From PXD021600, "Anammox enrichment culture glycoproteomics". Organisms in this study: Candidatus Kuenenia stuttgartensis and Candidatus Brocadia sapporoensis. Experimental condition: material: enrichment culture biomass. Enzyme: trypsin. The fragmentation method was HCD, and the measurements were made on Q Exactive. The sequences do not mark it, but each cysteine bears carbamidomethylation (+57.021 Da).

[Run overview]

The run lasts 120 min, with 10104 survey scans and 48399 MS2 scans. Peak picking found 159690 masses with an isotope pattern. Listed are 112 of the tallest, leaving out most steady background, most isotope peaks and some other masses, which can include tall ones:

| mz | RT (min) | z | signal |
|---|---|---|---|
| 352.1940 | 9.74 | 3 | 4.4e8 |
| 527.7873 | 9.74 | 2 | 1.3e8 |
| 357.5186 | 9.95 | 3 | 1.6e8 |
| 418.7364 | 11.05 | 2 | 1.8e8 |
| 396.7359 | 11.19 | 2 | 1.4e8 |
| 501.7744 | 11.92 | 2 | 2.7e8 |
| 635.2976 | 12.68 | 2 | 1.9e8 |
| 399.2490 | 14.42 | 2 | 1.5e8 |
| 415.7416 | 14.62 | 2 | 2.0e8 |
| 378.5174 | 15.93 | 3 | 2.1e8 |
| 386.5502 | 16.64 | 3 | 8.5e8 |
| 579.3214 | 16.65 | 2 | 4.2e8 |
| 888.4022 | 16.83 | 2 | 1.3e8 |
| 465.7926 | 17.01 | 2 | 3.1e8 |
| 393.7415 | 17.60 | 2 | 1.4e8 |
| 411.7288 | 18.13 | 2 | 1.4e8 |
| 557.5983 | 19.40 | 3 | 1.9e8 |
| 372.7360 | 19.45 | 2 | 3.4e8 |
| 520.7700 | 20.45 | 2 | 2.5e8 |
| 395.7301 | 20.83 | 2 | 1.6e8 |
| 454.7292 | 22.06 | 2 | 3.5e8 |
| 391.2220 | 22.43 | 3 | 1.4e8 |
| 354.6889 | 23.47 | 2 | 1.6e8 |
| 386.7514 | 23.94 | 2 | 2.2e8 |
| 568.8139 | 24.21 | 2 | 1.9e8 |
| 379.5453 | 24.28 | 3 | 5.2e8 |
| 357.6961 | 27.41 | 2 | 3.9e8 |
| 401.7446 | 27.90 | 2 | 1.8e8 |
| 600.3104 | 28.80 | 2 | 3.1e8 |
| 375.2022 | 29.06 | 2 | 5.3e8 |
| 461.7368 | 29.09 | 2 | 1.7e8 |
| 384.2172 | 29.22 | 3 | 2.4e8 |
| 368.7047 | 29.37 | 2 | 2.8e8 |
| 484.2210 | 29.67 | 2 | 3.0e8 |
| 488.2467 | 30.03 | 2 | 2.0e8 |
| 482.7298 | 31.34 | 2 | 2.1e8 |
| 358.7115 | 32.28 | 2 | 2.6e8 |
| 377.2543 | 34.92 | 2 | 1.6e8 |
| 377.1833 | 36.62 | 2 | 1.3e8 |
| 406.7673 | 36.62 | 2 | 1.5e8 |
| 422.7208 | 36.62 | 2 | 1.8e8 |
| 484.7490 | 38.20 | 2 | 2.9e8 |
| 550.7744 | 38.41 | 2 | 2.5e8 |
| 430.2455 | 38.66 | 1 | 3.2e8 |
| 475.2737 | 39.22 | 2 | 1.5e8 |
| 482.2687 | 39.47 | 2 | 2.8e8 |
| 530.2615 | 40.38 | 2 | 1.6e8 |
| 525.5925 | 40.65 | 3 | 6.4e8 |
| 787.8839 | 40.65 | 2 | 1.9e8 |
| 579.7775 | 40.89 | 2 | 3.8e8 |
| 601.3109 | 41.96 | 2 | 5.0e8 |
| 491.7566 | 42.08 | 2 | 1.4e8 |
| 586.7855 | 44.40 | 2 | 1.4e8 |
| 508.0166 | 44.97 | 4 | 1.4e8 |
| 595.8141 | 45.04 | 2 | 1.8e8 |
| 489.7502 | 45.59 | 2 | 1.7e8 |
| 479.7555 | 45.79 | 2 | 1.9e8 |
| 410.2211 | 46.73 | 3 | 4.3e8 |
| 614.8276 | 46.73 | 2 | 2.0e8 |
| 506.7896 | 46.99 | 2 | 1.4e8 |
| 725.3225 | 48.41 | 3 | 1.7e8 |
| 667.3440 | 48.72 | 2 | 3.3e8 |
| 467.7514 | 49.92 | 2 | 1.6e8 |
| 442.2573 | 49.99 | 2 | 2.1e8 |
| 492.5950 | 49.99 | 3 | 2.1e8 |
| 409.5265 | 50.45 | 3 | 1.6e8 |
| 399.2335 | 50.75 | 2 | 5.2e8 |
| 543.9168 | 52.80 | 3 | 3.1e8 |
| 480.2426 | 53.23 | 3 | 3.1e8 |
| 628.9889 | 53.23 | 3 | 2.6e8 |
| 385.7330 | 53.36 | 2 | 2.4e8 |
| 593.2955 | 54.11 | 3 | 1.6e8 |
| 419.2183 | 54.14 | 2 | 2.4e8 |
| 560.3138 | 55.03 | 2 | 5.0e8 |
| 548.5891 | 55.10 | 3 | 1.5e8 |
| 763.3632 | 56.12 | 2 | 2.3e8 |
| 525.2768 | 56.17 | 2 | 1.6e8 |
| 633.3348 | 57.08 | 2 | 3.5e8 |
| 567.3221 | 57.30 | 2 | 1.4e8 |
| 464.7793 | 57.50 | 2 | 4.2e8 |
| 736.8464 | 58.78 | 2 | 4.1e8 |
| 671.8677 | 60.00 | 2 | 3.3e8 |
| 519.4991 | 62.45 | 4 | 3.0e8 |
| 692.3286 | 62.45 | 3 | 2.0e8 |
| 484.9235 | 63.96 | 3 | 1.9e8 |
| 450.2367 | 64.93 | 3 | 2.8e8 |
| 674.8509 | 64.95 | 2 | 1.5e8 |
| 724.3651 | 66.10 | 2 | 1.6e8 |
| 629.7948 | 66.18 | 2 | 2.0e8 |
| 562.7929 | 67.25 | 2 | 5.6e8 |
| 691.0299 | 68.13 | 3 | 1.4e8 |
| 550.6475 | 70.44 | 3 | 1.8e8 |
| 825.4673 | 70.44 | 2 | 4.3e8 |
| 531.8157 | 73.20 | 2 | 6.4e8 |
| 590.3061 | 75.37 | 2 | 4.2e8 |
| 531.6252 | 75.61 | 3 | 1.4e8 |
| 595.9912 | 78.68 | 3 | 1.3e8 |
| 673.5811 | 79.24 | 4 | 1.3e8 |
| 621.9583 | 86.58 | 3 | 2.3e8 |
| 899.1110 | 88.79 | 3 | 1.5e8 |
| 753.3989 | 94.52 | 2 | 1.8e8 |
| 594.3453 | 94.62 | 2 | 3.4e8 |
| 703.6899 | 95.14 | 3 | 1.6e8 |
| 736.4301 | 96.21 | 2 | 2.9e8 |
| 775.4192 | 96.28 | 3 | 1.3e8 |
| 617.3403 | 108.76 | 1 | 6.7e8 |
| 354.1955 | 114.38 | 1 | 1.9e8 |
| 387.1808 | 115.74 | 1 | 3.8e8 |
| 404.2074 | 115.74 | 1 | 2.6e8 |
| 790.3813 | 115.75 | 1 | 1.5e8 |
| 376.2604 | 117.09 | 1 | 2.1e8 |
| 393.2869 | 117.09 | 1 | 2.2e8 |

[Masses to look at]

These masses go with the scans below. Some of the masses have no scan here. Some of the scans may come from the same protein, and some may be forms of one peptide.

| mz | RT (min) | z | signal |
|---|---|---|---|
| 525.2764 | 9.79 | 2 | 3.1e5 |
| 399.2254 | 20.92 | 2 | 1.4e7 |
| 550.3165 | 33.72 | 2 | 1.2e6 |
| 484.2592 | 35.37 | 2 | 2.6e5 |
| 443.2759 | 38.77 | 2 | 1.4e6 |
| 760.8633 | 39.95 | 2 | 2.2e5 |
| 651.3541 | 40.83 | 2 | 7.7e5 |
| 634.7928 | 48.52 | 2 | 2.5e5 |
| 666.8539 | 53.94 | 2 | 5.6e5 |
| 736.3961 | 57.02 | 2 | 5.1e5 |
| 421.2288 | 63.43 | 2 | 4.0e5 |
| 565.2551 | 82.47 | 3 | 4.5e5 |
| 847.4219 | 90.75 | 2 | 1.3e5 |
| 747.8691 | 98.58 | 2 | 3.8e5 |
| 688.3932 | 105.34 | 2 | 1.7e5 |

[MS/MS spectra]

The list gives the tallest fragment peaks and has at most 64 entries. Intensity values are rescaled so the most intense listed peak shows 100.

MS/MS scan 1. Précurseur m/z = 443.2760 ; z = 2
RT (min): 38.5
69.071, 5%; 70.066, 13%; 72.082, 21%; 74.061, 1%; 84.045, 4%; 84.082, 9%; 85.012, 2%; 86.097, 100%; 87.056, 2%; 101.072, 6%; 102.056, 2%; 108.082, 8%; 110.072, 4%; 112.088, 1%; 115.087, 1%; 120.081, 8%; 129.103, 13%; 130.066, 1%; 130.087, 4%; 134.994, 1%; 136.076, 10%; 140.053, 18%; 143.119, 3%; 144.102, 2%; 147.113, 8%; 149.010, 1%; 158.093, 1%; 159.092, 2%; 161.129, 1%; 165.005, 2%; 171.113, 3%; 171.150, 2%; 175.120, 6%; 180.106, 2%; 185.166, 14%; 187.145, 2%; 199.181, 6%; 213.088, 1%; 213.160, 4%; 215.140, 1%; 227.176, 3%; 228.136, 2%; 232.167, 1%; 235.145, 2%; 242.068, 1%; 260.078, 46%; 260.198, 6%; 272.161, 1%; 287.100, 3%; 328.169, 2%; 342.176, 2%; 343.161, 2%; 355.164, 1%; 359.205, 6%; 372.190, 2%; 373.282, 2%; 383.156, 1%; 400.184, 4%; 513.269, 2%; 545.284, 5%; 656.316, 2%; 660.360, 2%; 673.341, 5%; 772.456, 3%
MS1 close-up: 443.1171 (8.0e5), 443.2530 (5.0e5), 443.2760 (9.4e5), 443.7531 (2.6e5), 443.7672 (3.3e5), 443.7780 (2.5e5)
Candidate peptides:
1. IGNDIIIK (prob. 99%)
Matched peaks:
- 84.082: K-NH3 immonium
- 86.097: L/I immonium
- 87.056: N immonium
- 129.103: y1-H2O
- 130.087: y1-NH3
- 143.119: a2
- 147.113: y1
- 171.113: b2
- 260.198: y2
- 287.100: internal GND
- 343.161: internal NDI
- 372.190: a4
- 373.282: y3
- 383.156: b4-NH3
- 400.184: b4
- 513.269: b5
- 772.456: y7

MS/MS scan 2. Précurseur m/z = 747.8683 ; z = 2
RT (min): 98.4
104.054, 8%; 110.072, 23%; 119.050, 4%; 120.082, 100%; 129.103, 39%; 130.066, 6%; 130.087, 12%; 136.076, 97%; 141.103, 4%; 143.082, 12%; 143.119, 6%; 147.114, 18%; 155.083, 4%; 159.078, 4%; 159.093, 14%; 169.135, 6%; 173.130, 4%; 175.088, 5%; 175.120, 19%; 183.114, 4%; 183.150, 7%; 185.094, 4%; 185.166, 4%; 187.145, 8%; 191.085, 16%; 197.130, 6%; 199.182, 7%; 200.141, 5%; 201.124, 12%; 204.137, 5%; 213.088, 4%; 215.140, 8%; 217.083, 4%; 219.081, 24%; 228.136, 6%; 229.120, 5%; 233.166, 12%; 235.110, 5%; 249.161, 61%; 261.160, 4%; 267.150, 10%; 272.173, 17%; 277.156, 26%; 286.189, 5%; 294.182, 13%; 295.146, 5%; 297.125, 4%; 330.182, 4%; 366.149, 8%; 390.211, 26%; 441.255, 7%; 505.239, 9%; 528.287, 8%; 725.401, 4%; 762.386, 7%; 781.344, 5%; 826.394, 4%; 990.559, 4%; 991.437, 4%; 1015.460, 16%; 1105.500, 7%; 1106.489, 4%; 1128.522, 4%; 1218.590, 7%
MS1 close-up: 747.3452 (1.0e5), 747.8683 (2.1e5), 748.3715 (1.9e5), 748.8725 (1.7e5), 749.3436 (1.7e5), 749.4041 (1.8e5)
Candidate peptides:
1. YLLNNDSFSFFK (prob. 99%)
Matched peaks:
- 120.082: F immonium
- 129.103: y1-H2O
- 130.087: y1-NH3
- 136.076: Y immonium
- 147.114: y1
- 200.141: internal LN-CO
- 228.136: internal LN
- 235.110: internal SF
- 249.161: a2
- 267.150: internal FF-CO
- 277.156: b2
- 294.182: y2
- 295.146: internal FF
- 441.255: y3
- 528.287: y4
- 762.386: y6
- 1105.500: y9
- 1218.590: y10

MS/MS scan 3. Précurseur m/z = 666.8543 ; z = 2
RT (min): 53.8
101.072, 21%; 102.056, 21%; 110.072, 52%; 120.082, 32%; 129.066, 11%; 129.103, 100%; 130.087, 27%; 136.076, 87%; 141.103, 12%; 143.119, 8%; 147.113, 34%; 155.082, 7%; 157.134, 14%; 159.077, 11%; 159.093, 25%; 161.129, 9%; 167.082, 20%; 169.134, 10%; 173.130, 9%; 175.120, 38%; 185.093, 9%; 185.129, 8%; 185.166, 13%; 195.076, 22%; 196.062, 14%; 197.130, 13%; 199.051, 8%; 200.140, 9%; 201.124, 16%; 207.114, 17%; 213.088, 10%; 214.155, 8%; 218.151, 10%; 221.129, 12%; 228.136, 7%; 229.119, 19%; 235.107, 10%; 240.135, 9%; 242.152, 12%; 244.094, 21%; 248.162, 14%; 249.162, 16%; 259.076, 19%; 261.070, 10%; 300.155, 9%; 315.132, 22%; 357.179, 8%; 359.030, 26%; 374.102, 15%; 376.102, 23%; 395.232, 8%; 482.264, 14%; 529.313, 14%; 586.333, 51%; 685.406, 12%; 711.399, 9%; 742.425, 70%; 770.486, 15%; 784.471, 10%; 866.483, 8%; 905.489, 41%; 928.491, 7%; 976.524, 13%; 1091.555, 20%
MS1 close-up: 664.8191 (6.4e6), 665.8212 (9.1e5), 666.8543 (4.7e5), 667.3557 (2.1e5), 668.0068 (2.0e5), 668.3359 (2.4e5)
Candidate peptides:
1. GAIDAYGVGPSAVR (prob. 99%)
Matched peaks:
- 101.072: a2
- 129.066: b2
- 136.076: Y immonium
- 175.120: y1
- 214.155: a3
- 242.152: b3
- 300.155: internal AID
- 357.179: b4
- 529.313: y5
- 586.333: y6
- 685.406: y7
- 742.425: y8
- 905.489: y9
- 976.524: y10
- 1091.555: y11

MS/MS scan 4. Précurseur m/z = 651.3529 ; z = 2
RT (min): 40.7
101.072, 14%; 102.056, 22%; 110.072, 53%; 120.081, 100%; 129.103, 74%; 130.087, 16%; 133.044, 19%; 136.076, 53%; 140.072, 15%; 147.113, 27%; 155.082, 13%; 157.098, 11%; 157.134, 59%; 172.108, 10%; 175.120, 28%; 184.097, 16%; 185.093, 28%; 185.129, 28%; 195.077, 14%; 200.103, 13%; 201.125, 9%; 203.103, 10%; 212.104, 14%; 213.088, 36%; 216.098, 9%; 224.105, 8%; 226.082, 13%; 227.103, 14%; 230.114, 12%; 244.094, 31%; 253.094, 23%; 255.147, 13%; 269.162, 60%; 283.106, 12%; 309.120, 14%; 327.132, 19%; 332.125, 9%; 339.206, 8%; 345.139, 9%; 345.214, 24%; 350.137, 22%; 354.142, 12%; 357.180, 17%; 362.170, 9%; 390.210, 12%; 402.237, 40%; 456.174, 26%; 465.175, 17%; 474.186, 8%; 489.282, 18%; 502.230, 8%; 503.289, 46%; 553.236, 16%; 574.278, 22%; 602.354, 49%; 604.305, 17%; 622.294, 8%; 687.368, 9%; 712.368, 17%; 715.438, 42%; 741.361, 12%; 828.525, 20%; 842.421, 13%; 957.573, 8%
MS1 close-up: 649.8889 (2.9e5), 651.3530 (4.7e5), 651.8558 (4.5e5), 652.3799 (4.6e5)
Candidate peptides:
1. ETNELIVTGPTK (prob. 99%)
Matched peaks:
- 102.056: a1
- 129.103: y1-H2O
- 130.087: y1-NH3
- 147.113: y1
- 203.103: a2
- 213.088: b2-H2O
- 327.132: b3-H2O
- 345.139: b3
- 345.214: y3
- 357.180: internal NEL
- 402.237: y4
- 456.174: b4-H2O
- 474.186: b4
- 503.289: y5
- 602.354: y6
- 715.438: y7
- 828.525: y8
- 957.573: y9

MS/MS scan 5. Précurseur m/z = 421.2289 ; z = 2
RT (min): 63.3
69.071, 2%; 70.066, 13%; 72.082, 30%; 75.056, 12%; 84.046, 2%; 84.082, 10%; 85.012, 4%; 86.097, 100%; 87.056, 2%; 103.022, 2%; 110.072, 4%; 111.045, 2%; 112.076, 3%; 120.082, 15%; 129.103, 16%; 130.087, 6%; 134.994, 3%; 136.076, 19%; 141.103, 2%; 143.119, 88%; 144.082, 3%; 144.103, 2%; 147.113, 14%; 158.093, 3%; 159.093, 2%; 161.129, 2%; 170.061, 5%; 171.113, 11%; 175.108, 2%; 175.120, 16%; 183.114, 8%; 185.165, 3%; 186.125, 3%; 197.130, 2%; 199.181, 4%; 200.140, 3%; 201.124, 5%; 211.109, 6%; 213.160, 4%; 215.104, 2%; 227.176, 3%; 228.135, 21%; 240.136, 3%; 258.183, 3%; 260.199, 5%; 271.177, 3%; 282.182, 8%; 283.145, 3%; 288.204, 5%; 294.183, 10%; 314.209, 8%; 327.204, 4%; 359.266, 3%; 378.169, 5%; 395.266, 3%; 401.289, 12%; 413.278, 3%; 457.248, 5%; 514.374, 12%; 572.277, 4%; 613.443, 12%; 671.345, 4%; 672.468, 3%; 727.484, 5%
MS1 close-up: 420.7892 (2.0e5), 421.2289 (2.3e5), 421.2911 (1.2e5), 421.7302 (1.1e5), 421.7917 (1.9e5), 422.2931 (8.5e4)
Candidate peptides:
1. GIVDYFK (prob. 98%)
Matched peaks:
- 72.082: V immonium
- 84.082: K-NH3 immonium
- 86.097: L/I immonium
- 120.082: F immonium
- 129.103: y1-H2O
- 130.087: y1-NH3
- 136.076: Y immonium
- 143.119: a2
- 147.113: y1
- 171.113: b2
- 185.165: internal IV-CO
- 213.160: internal IV
- 215.104: internal VD
- 294.183: y2
- 378.169: internal VDY
- 457.248: y3
- 572.277: y4
- 671.345: y5
Probably co-isolated: LNVLLLR [z=2] - y1 175.120, b2 228.135, y2 288.204, b3 327.204, y3 401.289, y4 514.374, y5 613.443, y6 727.484

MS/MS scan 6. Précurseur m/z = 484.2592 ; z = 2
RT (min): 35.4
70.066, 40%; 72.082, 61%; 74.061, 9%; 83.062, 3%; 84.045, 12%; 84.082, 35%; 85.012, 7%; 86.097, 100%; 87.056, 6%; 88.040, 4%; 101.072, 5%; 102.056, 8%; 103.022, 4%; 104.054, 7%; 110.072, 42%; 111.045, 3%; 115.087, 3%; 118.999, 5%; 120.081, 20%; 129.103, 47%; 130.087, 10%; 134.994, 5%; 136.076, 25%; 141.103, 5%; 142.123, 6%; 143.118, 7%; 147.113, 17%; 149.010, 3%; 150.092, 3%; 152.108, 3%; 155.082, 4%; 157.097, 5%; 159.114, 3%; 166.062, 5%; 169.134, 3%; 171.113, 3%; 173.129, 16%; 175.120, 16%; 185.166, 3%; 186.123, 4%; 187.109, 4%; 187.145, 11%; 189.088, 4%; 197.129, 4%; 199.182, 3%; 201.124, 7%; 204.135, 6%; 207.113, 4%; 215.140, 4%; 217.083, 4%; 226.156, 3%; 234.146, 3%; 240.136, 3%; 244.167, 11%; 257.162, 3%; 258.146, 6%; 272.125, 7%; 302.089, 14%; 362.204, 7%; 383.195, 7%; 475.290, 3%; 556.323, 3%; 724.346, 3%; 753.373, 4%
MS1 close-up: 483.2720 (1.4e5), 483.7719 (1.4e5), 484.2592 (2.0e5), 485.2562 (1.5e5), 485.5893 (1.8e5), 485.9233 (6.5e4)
Candidate peptides:
1. LTDYLSQK (prob. 98%)
Matched peaks:
- 74.061: T immonium
- 84.045: Q-NH3 immonium
- 84.082: K-NH3 immonium
- 86.097: L/I immonium
- 88.040: D immonium
- 101.072: Q immonium
- 129.103: y1-H2O
- 130.087: y1-NH3
- 136.076: Y immonium
- 147.113: y1
- 187.145: a2
- 197.129: b2-H2O
- 215.140: b2
- 257.162: y2-H2O
- 258.146: y2-NH3
- 362.204: y3
- 475.290: y4
- 753.373: y6

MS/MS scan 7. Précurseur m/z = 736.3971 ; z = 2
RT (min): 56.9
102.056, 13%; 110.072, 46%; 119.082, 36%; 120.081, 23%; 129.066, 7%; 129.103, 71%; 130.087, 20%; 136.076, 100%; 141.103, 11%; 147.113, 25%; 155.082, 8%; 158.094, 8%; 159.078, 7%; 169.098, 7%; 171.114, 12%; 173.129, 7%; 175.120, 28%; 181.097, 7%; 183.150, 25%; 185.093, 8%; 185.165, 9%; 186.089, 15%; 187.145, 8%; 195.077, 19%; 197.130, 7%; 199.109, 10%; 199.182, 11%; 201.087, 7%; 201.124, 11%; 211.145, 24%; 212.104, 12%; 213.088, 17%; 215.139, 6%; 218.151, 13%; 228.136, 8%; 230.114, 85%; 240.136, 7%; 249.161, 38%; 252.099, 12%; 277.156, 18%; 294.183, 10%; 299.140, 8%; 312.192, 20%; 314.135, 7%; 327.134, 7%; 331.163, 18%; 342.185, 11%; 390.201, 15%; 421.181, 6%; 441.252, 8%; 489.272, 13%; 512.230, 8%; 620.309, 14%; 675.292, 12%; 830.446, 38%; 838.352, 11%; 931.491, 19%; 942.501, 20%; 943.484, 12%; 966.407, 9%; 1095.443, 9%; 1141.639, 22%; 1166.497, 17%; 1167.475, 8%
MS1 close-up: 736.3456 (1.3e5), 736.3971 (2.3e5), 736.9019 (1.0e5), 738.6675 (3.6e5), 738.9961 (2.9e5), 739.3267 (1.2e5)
Candidate peptides:
1. TQTPITPIMVGDAK (prob. 99%)
Matched peaks:
- 129.103: y1-H2O
- 130.087: y1-NH3
- 147.113: y1
- 201.124: y2-NH3
- 212.104: b2-H2O
- 213.088: b2-NH3
- 218.151: y2
- 230.114: b2
- 294.183: internal TPI-H2O
- 312.192: internal TPI
- 314.135: b3-NH3
- 331.163: b3
- 342.185: internal PIM
- 390.201: y4
- 441.252: internal PIMV
- 489.272: y5
- 620.309: y6
- 830.446: y8
- 931.491: y9
- 1141.639: y11

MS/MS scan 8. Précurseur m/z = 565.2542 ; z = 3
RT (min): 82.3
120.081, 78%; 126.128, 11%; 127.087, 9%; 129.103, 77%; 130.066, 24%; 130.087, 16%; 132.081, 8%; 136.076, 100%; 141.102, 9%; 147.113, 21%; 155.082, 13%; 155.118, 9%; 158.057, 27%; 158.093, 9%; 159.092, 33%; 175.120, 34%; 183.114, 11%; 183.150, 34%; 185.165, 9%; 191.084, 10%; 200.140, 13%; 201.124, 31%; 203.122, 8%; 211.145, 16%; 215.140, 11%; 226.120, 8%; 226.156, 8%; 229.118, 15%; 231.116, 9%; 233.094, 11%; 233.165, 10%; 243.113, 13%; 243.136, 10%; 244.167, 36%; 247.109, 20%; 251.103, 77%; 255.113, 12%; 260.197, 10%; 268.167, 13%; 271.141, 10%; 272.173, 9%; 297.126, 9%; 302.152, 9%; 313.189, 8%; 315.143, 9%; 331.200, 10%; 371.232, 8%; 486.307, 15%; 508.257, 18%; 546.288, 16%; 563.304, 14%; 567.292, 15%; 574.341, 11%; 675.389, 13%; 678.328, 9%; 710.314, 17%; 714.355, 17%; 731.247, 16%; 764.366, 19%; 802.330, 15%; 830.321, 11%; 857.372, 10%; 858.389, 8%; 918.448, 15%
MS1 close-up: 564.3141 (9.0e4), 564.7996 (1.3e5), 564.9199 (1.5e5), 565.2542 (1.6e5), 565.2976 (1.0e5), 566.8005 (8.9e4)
Candidate peptides: no reliable match

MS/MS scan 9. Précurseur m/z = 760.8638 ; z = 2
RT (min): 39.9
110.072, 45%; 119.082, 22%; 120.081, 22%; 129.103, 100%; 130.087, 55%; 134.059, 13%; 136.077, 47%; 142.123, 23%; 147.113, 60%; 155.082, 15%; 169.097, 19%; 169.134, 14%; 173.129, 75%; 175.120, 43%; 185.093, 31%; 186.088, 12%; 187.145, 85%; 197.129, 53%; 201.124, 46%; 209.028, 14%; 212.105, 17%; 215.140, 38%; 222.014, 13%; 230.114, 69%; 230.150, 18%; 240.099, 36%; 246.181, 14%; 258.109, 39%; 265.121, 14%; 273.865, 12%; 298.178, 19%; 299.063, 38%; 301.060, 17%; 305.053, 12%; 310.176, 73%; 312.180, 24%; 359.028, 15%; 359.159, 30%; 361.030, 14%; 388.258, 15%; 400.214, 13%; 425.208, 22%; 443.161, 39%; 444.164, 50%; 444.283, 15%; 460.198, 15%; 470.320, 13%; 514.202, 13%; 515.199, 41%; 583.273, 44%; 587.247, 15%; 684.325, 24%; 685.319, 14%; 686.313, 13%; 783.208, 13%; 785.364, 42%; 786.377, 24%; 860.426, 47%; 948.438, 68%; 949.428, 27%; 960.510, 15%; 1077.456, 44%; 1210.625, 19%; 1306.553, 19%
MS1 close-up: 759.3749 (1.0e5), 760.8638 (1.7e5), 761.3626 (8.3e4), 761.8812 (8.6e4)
Candidate peptides:
1. ITTQEYTTGTDYK (prob. 99%)
Matched peaks:
- 129.103: y1-H2O
- 130.087: y1-NH3
- 136.077: Y immonium
- 147.113: y1
- 187.145: a2
- 197.129: b2-H2O
- 215.140: b2
- 298.178: b3-H2O
- 310.176: y2
- 359.159: internal TQE
- 425.208: y3
- 583.273: y5
- 684.325: y6
- 785.364: y7
- 948.438: y8
- 1077.456: y9

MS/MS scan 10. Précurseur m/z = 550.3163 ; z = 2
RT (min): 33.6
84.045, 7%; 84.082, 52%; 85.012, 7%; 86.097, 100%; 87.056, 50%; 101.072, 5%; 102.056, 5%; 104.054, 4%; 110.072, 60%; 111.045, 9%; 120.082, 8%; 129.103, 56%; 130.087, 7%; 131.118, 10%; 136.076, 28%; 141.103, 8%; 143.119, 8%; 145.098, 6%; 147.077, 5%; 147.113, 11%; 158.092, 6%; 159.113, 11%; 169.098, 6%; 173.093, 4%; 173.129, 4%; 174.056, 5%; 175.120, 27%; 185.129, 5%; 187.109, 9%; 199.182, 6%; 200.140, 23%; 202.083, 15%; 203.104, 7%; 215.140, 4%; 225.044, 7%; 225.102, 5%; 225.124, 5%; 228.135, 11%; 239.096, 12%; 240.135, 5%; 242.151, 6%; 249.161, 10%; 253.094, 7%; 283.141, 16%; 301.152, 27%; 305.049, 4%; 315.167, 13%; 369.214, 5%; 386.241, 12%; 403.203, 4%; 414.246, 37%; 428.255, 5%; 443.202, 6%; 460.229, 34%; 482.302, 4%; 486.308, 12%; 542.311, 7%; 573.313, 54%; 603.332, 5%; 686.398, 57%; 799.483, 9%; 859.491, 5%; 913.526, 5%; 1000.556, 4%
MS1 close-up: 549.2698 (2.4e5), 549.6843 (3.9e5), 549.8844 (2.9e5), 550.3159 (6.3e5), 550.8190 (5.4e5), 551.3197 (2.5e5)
Candidate peptides:
1. VSNIIIGNNR (prob. 99%)
Matched peaks:
- 86.097: L/I immonium
- 87.056: N immonium
- 158.092: y1-NH3
- 159.113: a2
- 169.098: b2-H2O
- 175.120: y1
- 187.109: b2
- 283.141: b3-H2O
- 301.152: b3
- 315.167: internal SNI
- 403.203: y3
- 428.255: internal SNII
- 443.202: y4-NH3
- 460.229: y4
- 573.313: y5
- 686.398: y6
- 799.483: y7
- 913.526: y8
- 1000.556: y9

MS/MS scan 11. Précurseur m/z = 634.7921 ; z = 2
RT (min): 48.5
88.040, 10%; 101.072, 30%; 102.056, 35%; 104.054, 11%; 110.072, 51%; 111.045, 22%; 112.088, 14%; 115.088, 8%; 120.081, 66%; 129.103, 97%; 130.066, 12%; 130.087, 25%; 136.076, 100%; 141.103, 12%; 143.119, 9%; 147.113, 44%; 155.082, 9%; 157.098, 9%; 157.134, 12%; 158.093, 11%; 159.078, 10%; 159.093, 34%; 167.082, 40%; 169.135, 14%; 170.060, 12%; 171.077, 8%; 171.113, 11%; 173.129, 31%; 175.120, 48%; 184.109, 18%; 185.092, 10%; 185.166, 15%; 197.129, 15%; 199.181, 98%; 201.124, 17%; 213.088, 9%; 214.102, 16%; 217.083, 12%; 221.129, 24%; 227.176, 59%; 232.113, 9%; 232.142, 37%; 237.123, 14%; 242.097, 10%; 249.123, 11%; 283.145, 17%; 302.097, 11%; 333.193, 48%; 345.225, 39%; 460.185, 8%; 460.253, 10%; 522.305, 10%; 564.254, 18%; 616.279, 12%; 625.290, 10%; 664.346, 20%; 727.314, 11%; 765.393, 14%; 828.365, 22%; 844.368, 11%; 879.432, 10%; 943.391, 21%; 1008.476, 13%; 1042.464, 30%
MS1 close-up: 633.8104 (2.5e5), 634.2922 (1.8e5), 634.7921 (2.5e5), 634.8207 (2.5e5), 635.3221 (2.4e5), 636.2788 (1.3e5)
Candidate peptides:
1. QMENTGFDIGR via the M+1 peak (prob. 99%)
Matched peaks:
- 88.040: D immonium
- 101.072: a1
- 102.056: E immonium
- 104.054: M immonium
- 112.088: R-NH3 immonium
- 120.081: F immonium
- 158.093: y1-NH3
- 175.120: y1
- 232.113: a2
- 232.142: y2
- 242.097: b2-H2O
- 345.225: y3
- 460.253: y4
- 625.290: prec-H2O 2+
- 664.346: y6
- 765.393: y7
- 879.432: y8
- 1008.476: y9

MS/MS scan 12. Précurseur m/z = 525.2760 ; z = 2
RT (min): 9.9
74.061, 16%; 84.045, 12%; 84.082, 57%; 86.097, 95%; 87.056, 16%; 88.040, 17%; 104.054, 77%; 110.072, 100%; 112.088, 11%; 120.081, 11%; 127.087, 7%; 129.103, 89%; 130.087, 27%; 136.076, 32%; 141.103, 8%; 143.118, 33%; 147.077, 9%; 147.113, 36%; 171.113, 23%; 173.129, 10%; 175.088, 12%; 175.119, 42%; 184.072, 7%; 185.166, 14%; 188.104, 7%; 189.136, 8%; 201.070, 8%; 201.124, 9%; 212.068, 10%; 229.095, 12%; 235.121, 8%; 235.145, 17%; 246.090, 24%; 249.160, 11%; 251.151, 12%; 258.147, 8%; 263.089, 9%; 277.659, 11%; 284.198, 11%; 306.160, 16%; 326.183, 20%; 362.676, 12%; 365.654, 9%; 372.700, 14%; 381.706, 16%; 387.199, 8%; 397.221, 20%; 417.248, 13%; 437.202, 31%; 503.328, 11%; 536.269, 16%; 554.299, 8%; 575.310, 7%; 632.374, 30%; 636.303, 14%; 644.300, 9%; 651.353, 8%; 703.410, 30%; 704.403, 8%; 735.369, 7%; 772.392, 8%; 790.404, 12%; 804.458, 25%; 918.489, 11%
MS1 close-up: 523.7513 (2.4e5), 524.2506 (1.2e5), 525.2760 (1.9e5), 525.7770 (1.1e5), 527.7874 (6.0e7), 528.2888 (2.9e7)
Candidate peptides:
1. MNTAESLRK (prob. 95%)
Matched peaks:
- 74.061: T immonium
- 84.045: E-H2O immonium
- 84.082: K-NH3 immonium
- 86.097: L/I immonium
- 87.056: N immonium
- 104.054: M immonium
- 112.088: R-NH3 immonium
- 129.103: y1-H2O
- 130.087: y1-NH3
- 147.113: y1
- 246.090: b2
- 503.328: y4
- 632.374: y5
- 703.410: y6
- 804.458: y7
- 918.489: y8

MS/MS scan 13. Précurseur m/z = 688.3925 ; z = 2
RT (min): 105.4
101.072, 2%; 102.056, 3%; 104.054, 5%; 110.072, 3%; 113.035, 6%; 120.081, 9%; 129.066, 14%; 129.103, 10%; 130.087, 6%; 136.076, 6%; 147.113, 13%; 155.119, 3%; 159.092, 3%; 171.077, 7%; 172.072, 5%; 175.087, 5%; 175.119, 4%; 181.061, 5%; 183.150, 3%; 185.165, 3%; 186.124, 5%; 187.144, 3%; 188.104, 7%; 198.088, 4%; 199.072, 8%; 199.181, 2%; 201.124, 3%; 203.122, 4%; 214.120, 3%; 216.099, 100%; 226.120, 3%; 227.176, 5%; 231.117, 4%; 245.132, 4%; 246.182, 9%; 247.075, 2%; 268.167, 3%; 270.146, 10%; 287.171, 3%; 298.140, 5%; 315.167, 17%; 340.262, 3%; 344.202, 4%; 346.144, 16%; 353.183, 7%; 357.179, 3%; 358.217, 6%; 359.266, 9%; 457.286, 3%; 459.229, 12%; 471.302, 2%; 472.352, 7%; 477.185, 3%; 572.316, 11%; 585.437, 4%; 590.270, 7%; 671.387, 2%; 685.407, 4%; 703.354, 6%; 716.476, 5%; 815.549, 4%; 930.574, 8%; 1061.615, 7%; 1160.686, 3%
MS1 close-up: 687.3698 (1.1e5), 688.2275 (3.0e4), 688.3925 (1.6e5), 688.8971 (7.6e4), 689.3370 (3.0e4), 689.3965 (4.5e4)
Candidate peptides:
1. TNVMDVMLLLVK (prob. 99%)
Matched peaks:
- 104.054: M immonium
- 129.103: y1-H2O
- 130.087: y1-NH3
- 147.113: y1
- 186.124: internal NV-CO
- 188.104: a2
- 198.088: b2-H2O
- 199.072: b2-NH3
- 199.181: internal LL-CO
- 203.122: internal VM-CO
- 214.120: internal NV
- 216.099: b2
- 227.176: internal LL
- 231.117: internal VM
- 245.132: internal ML
- 246.182: y2
- 247.075: internal MD
- 287.171: a3
- 298.140: b3-NH3
- 315.167: b3
- 340.262: internal LLL
- 344.202: internal VML
- 346.144: internal VMD
- 358.217: internal MLL
- 359.266: y3
- 457.286: internal VMLL
- 459.229: internal DVML
- 471.302: internal MLLL
- 472.352: y4
- 477.185: internal MDVM
- 585.437: y5
- 716.476: y6
- 815.549: y7
- 930.574: y8
- 1061.615: y9
- 1160.686: y10

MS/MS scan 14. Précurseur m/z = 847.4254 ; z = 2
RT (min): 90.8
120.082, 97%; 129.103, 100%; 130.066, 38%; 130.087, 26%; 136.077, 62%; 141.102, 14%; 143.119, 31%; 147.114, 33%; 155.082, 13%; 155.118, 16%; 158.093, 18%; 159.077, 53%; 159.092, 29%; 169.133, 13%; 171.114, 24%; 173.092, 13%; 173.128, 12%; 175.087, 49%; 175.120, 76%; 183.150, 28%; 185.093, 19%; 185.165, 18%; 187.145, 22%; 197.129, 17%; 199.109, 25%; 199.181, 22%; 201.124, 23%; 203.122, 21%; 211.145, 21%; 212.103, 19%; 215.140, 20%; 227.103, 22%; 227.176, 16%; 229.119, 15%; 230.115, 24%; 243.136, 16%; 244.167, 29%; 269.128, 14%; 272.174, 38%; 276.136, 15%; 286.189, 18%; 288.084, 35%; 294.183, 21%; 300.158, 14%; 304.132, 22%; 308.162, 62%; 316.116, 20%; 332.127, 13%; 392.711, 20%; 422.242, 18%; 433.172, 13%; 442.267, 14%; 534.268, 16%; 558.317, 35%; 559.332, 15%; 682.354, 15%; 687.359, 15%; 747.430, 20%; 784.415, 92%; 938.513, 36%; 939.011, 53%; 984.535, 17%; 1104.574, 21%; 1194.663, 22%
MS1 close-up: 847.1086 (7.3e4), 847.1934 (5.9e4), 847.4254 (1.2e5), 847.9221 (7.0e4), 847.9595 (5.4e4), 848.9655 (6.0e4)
Candidate peptides:
1. DGDFGENIVTSGIELK (prob. 45%)
Matched peaks:
- 120.082: F immonium
- 129.103: y1-H2O
- 130.087: y1-NH3
- 147.114: y1
- 288.084: b3
- 747.430: y7

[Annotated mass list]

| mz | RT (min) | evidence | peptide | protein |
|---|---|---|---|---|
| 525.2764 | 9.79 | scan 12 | MNTAESLRK | Glycerate 2-kinase (Q1PYP3) |
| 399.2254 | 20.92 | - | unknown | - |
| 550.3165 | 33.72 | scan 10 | VSNIIIGNNR | Glycerate 2-kinase (Q1PYP3) |
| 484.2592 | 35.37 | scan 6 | LTDYLSQK | kbl |
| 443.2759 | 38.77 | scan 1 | IGNDIIIK | MOSC domain-containing protein (Q1Q2I9) |
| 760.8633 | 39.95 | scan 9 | ITTQEYTTGTDYK | PemK-like protein (Q1Q727) |
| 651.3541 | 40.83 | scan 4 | ETNELIVTGPTK | Glycerate 2-kinase (Q1PYP3) |
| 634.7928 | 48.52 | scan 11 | QMENTGFDIGR via the M+1 peak | kbl |
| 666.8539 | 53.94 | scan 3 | GAIDAYGVGPSAVR | kbl |
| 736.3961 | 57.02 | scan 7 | TQTPITPIMVGDAK | kbl |
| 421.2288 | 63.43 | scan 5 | GIVDYFK | kbl |
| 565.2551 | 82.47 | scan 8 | unknown | - |
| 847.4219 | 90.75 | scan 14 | DGDFGENIVTSGIELK (only a guess) | MOSC domain-containing protein (Q1Q2I9), if the peptide is right |
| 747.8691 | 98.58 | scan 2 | YLLNNDSFSFFK | Glycerate 2-kinase (Q1PYP3) |
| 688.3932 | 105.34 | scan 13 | TNVMDVMLLLVK | Glycerate 2-kinase (Q1PYP3) |

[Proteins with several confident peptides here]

- Scans 2, 4, 10, 12 and 13: 5 peptides of Glycerate 2-kinase (kustd1461, Q1PYP3, Kuenenia stuttgartiensis). These scans cover residues 13-21, 280-289 and 419-454 of its 454 residues.
- Scans 3, 5, 6, 7 and 11: 5 peptides of Glycine C-acetyltransferase (kbl, Q1PZB5, Kuenenia stuttgartiensis). These scans cover residues 64-77, 219-225, 254-261 and 306-330 of its 392 residues.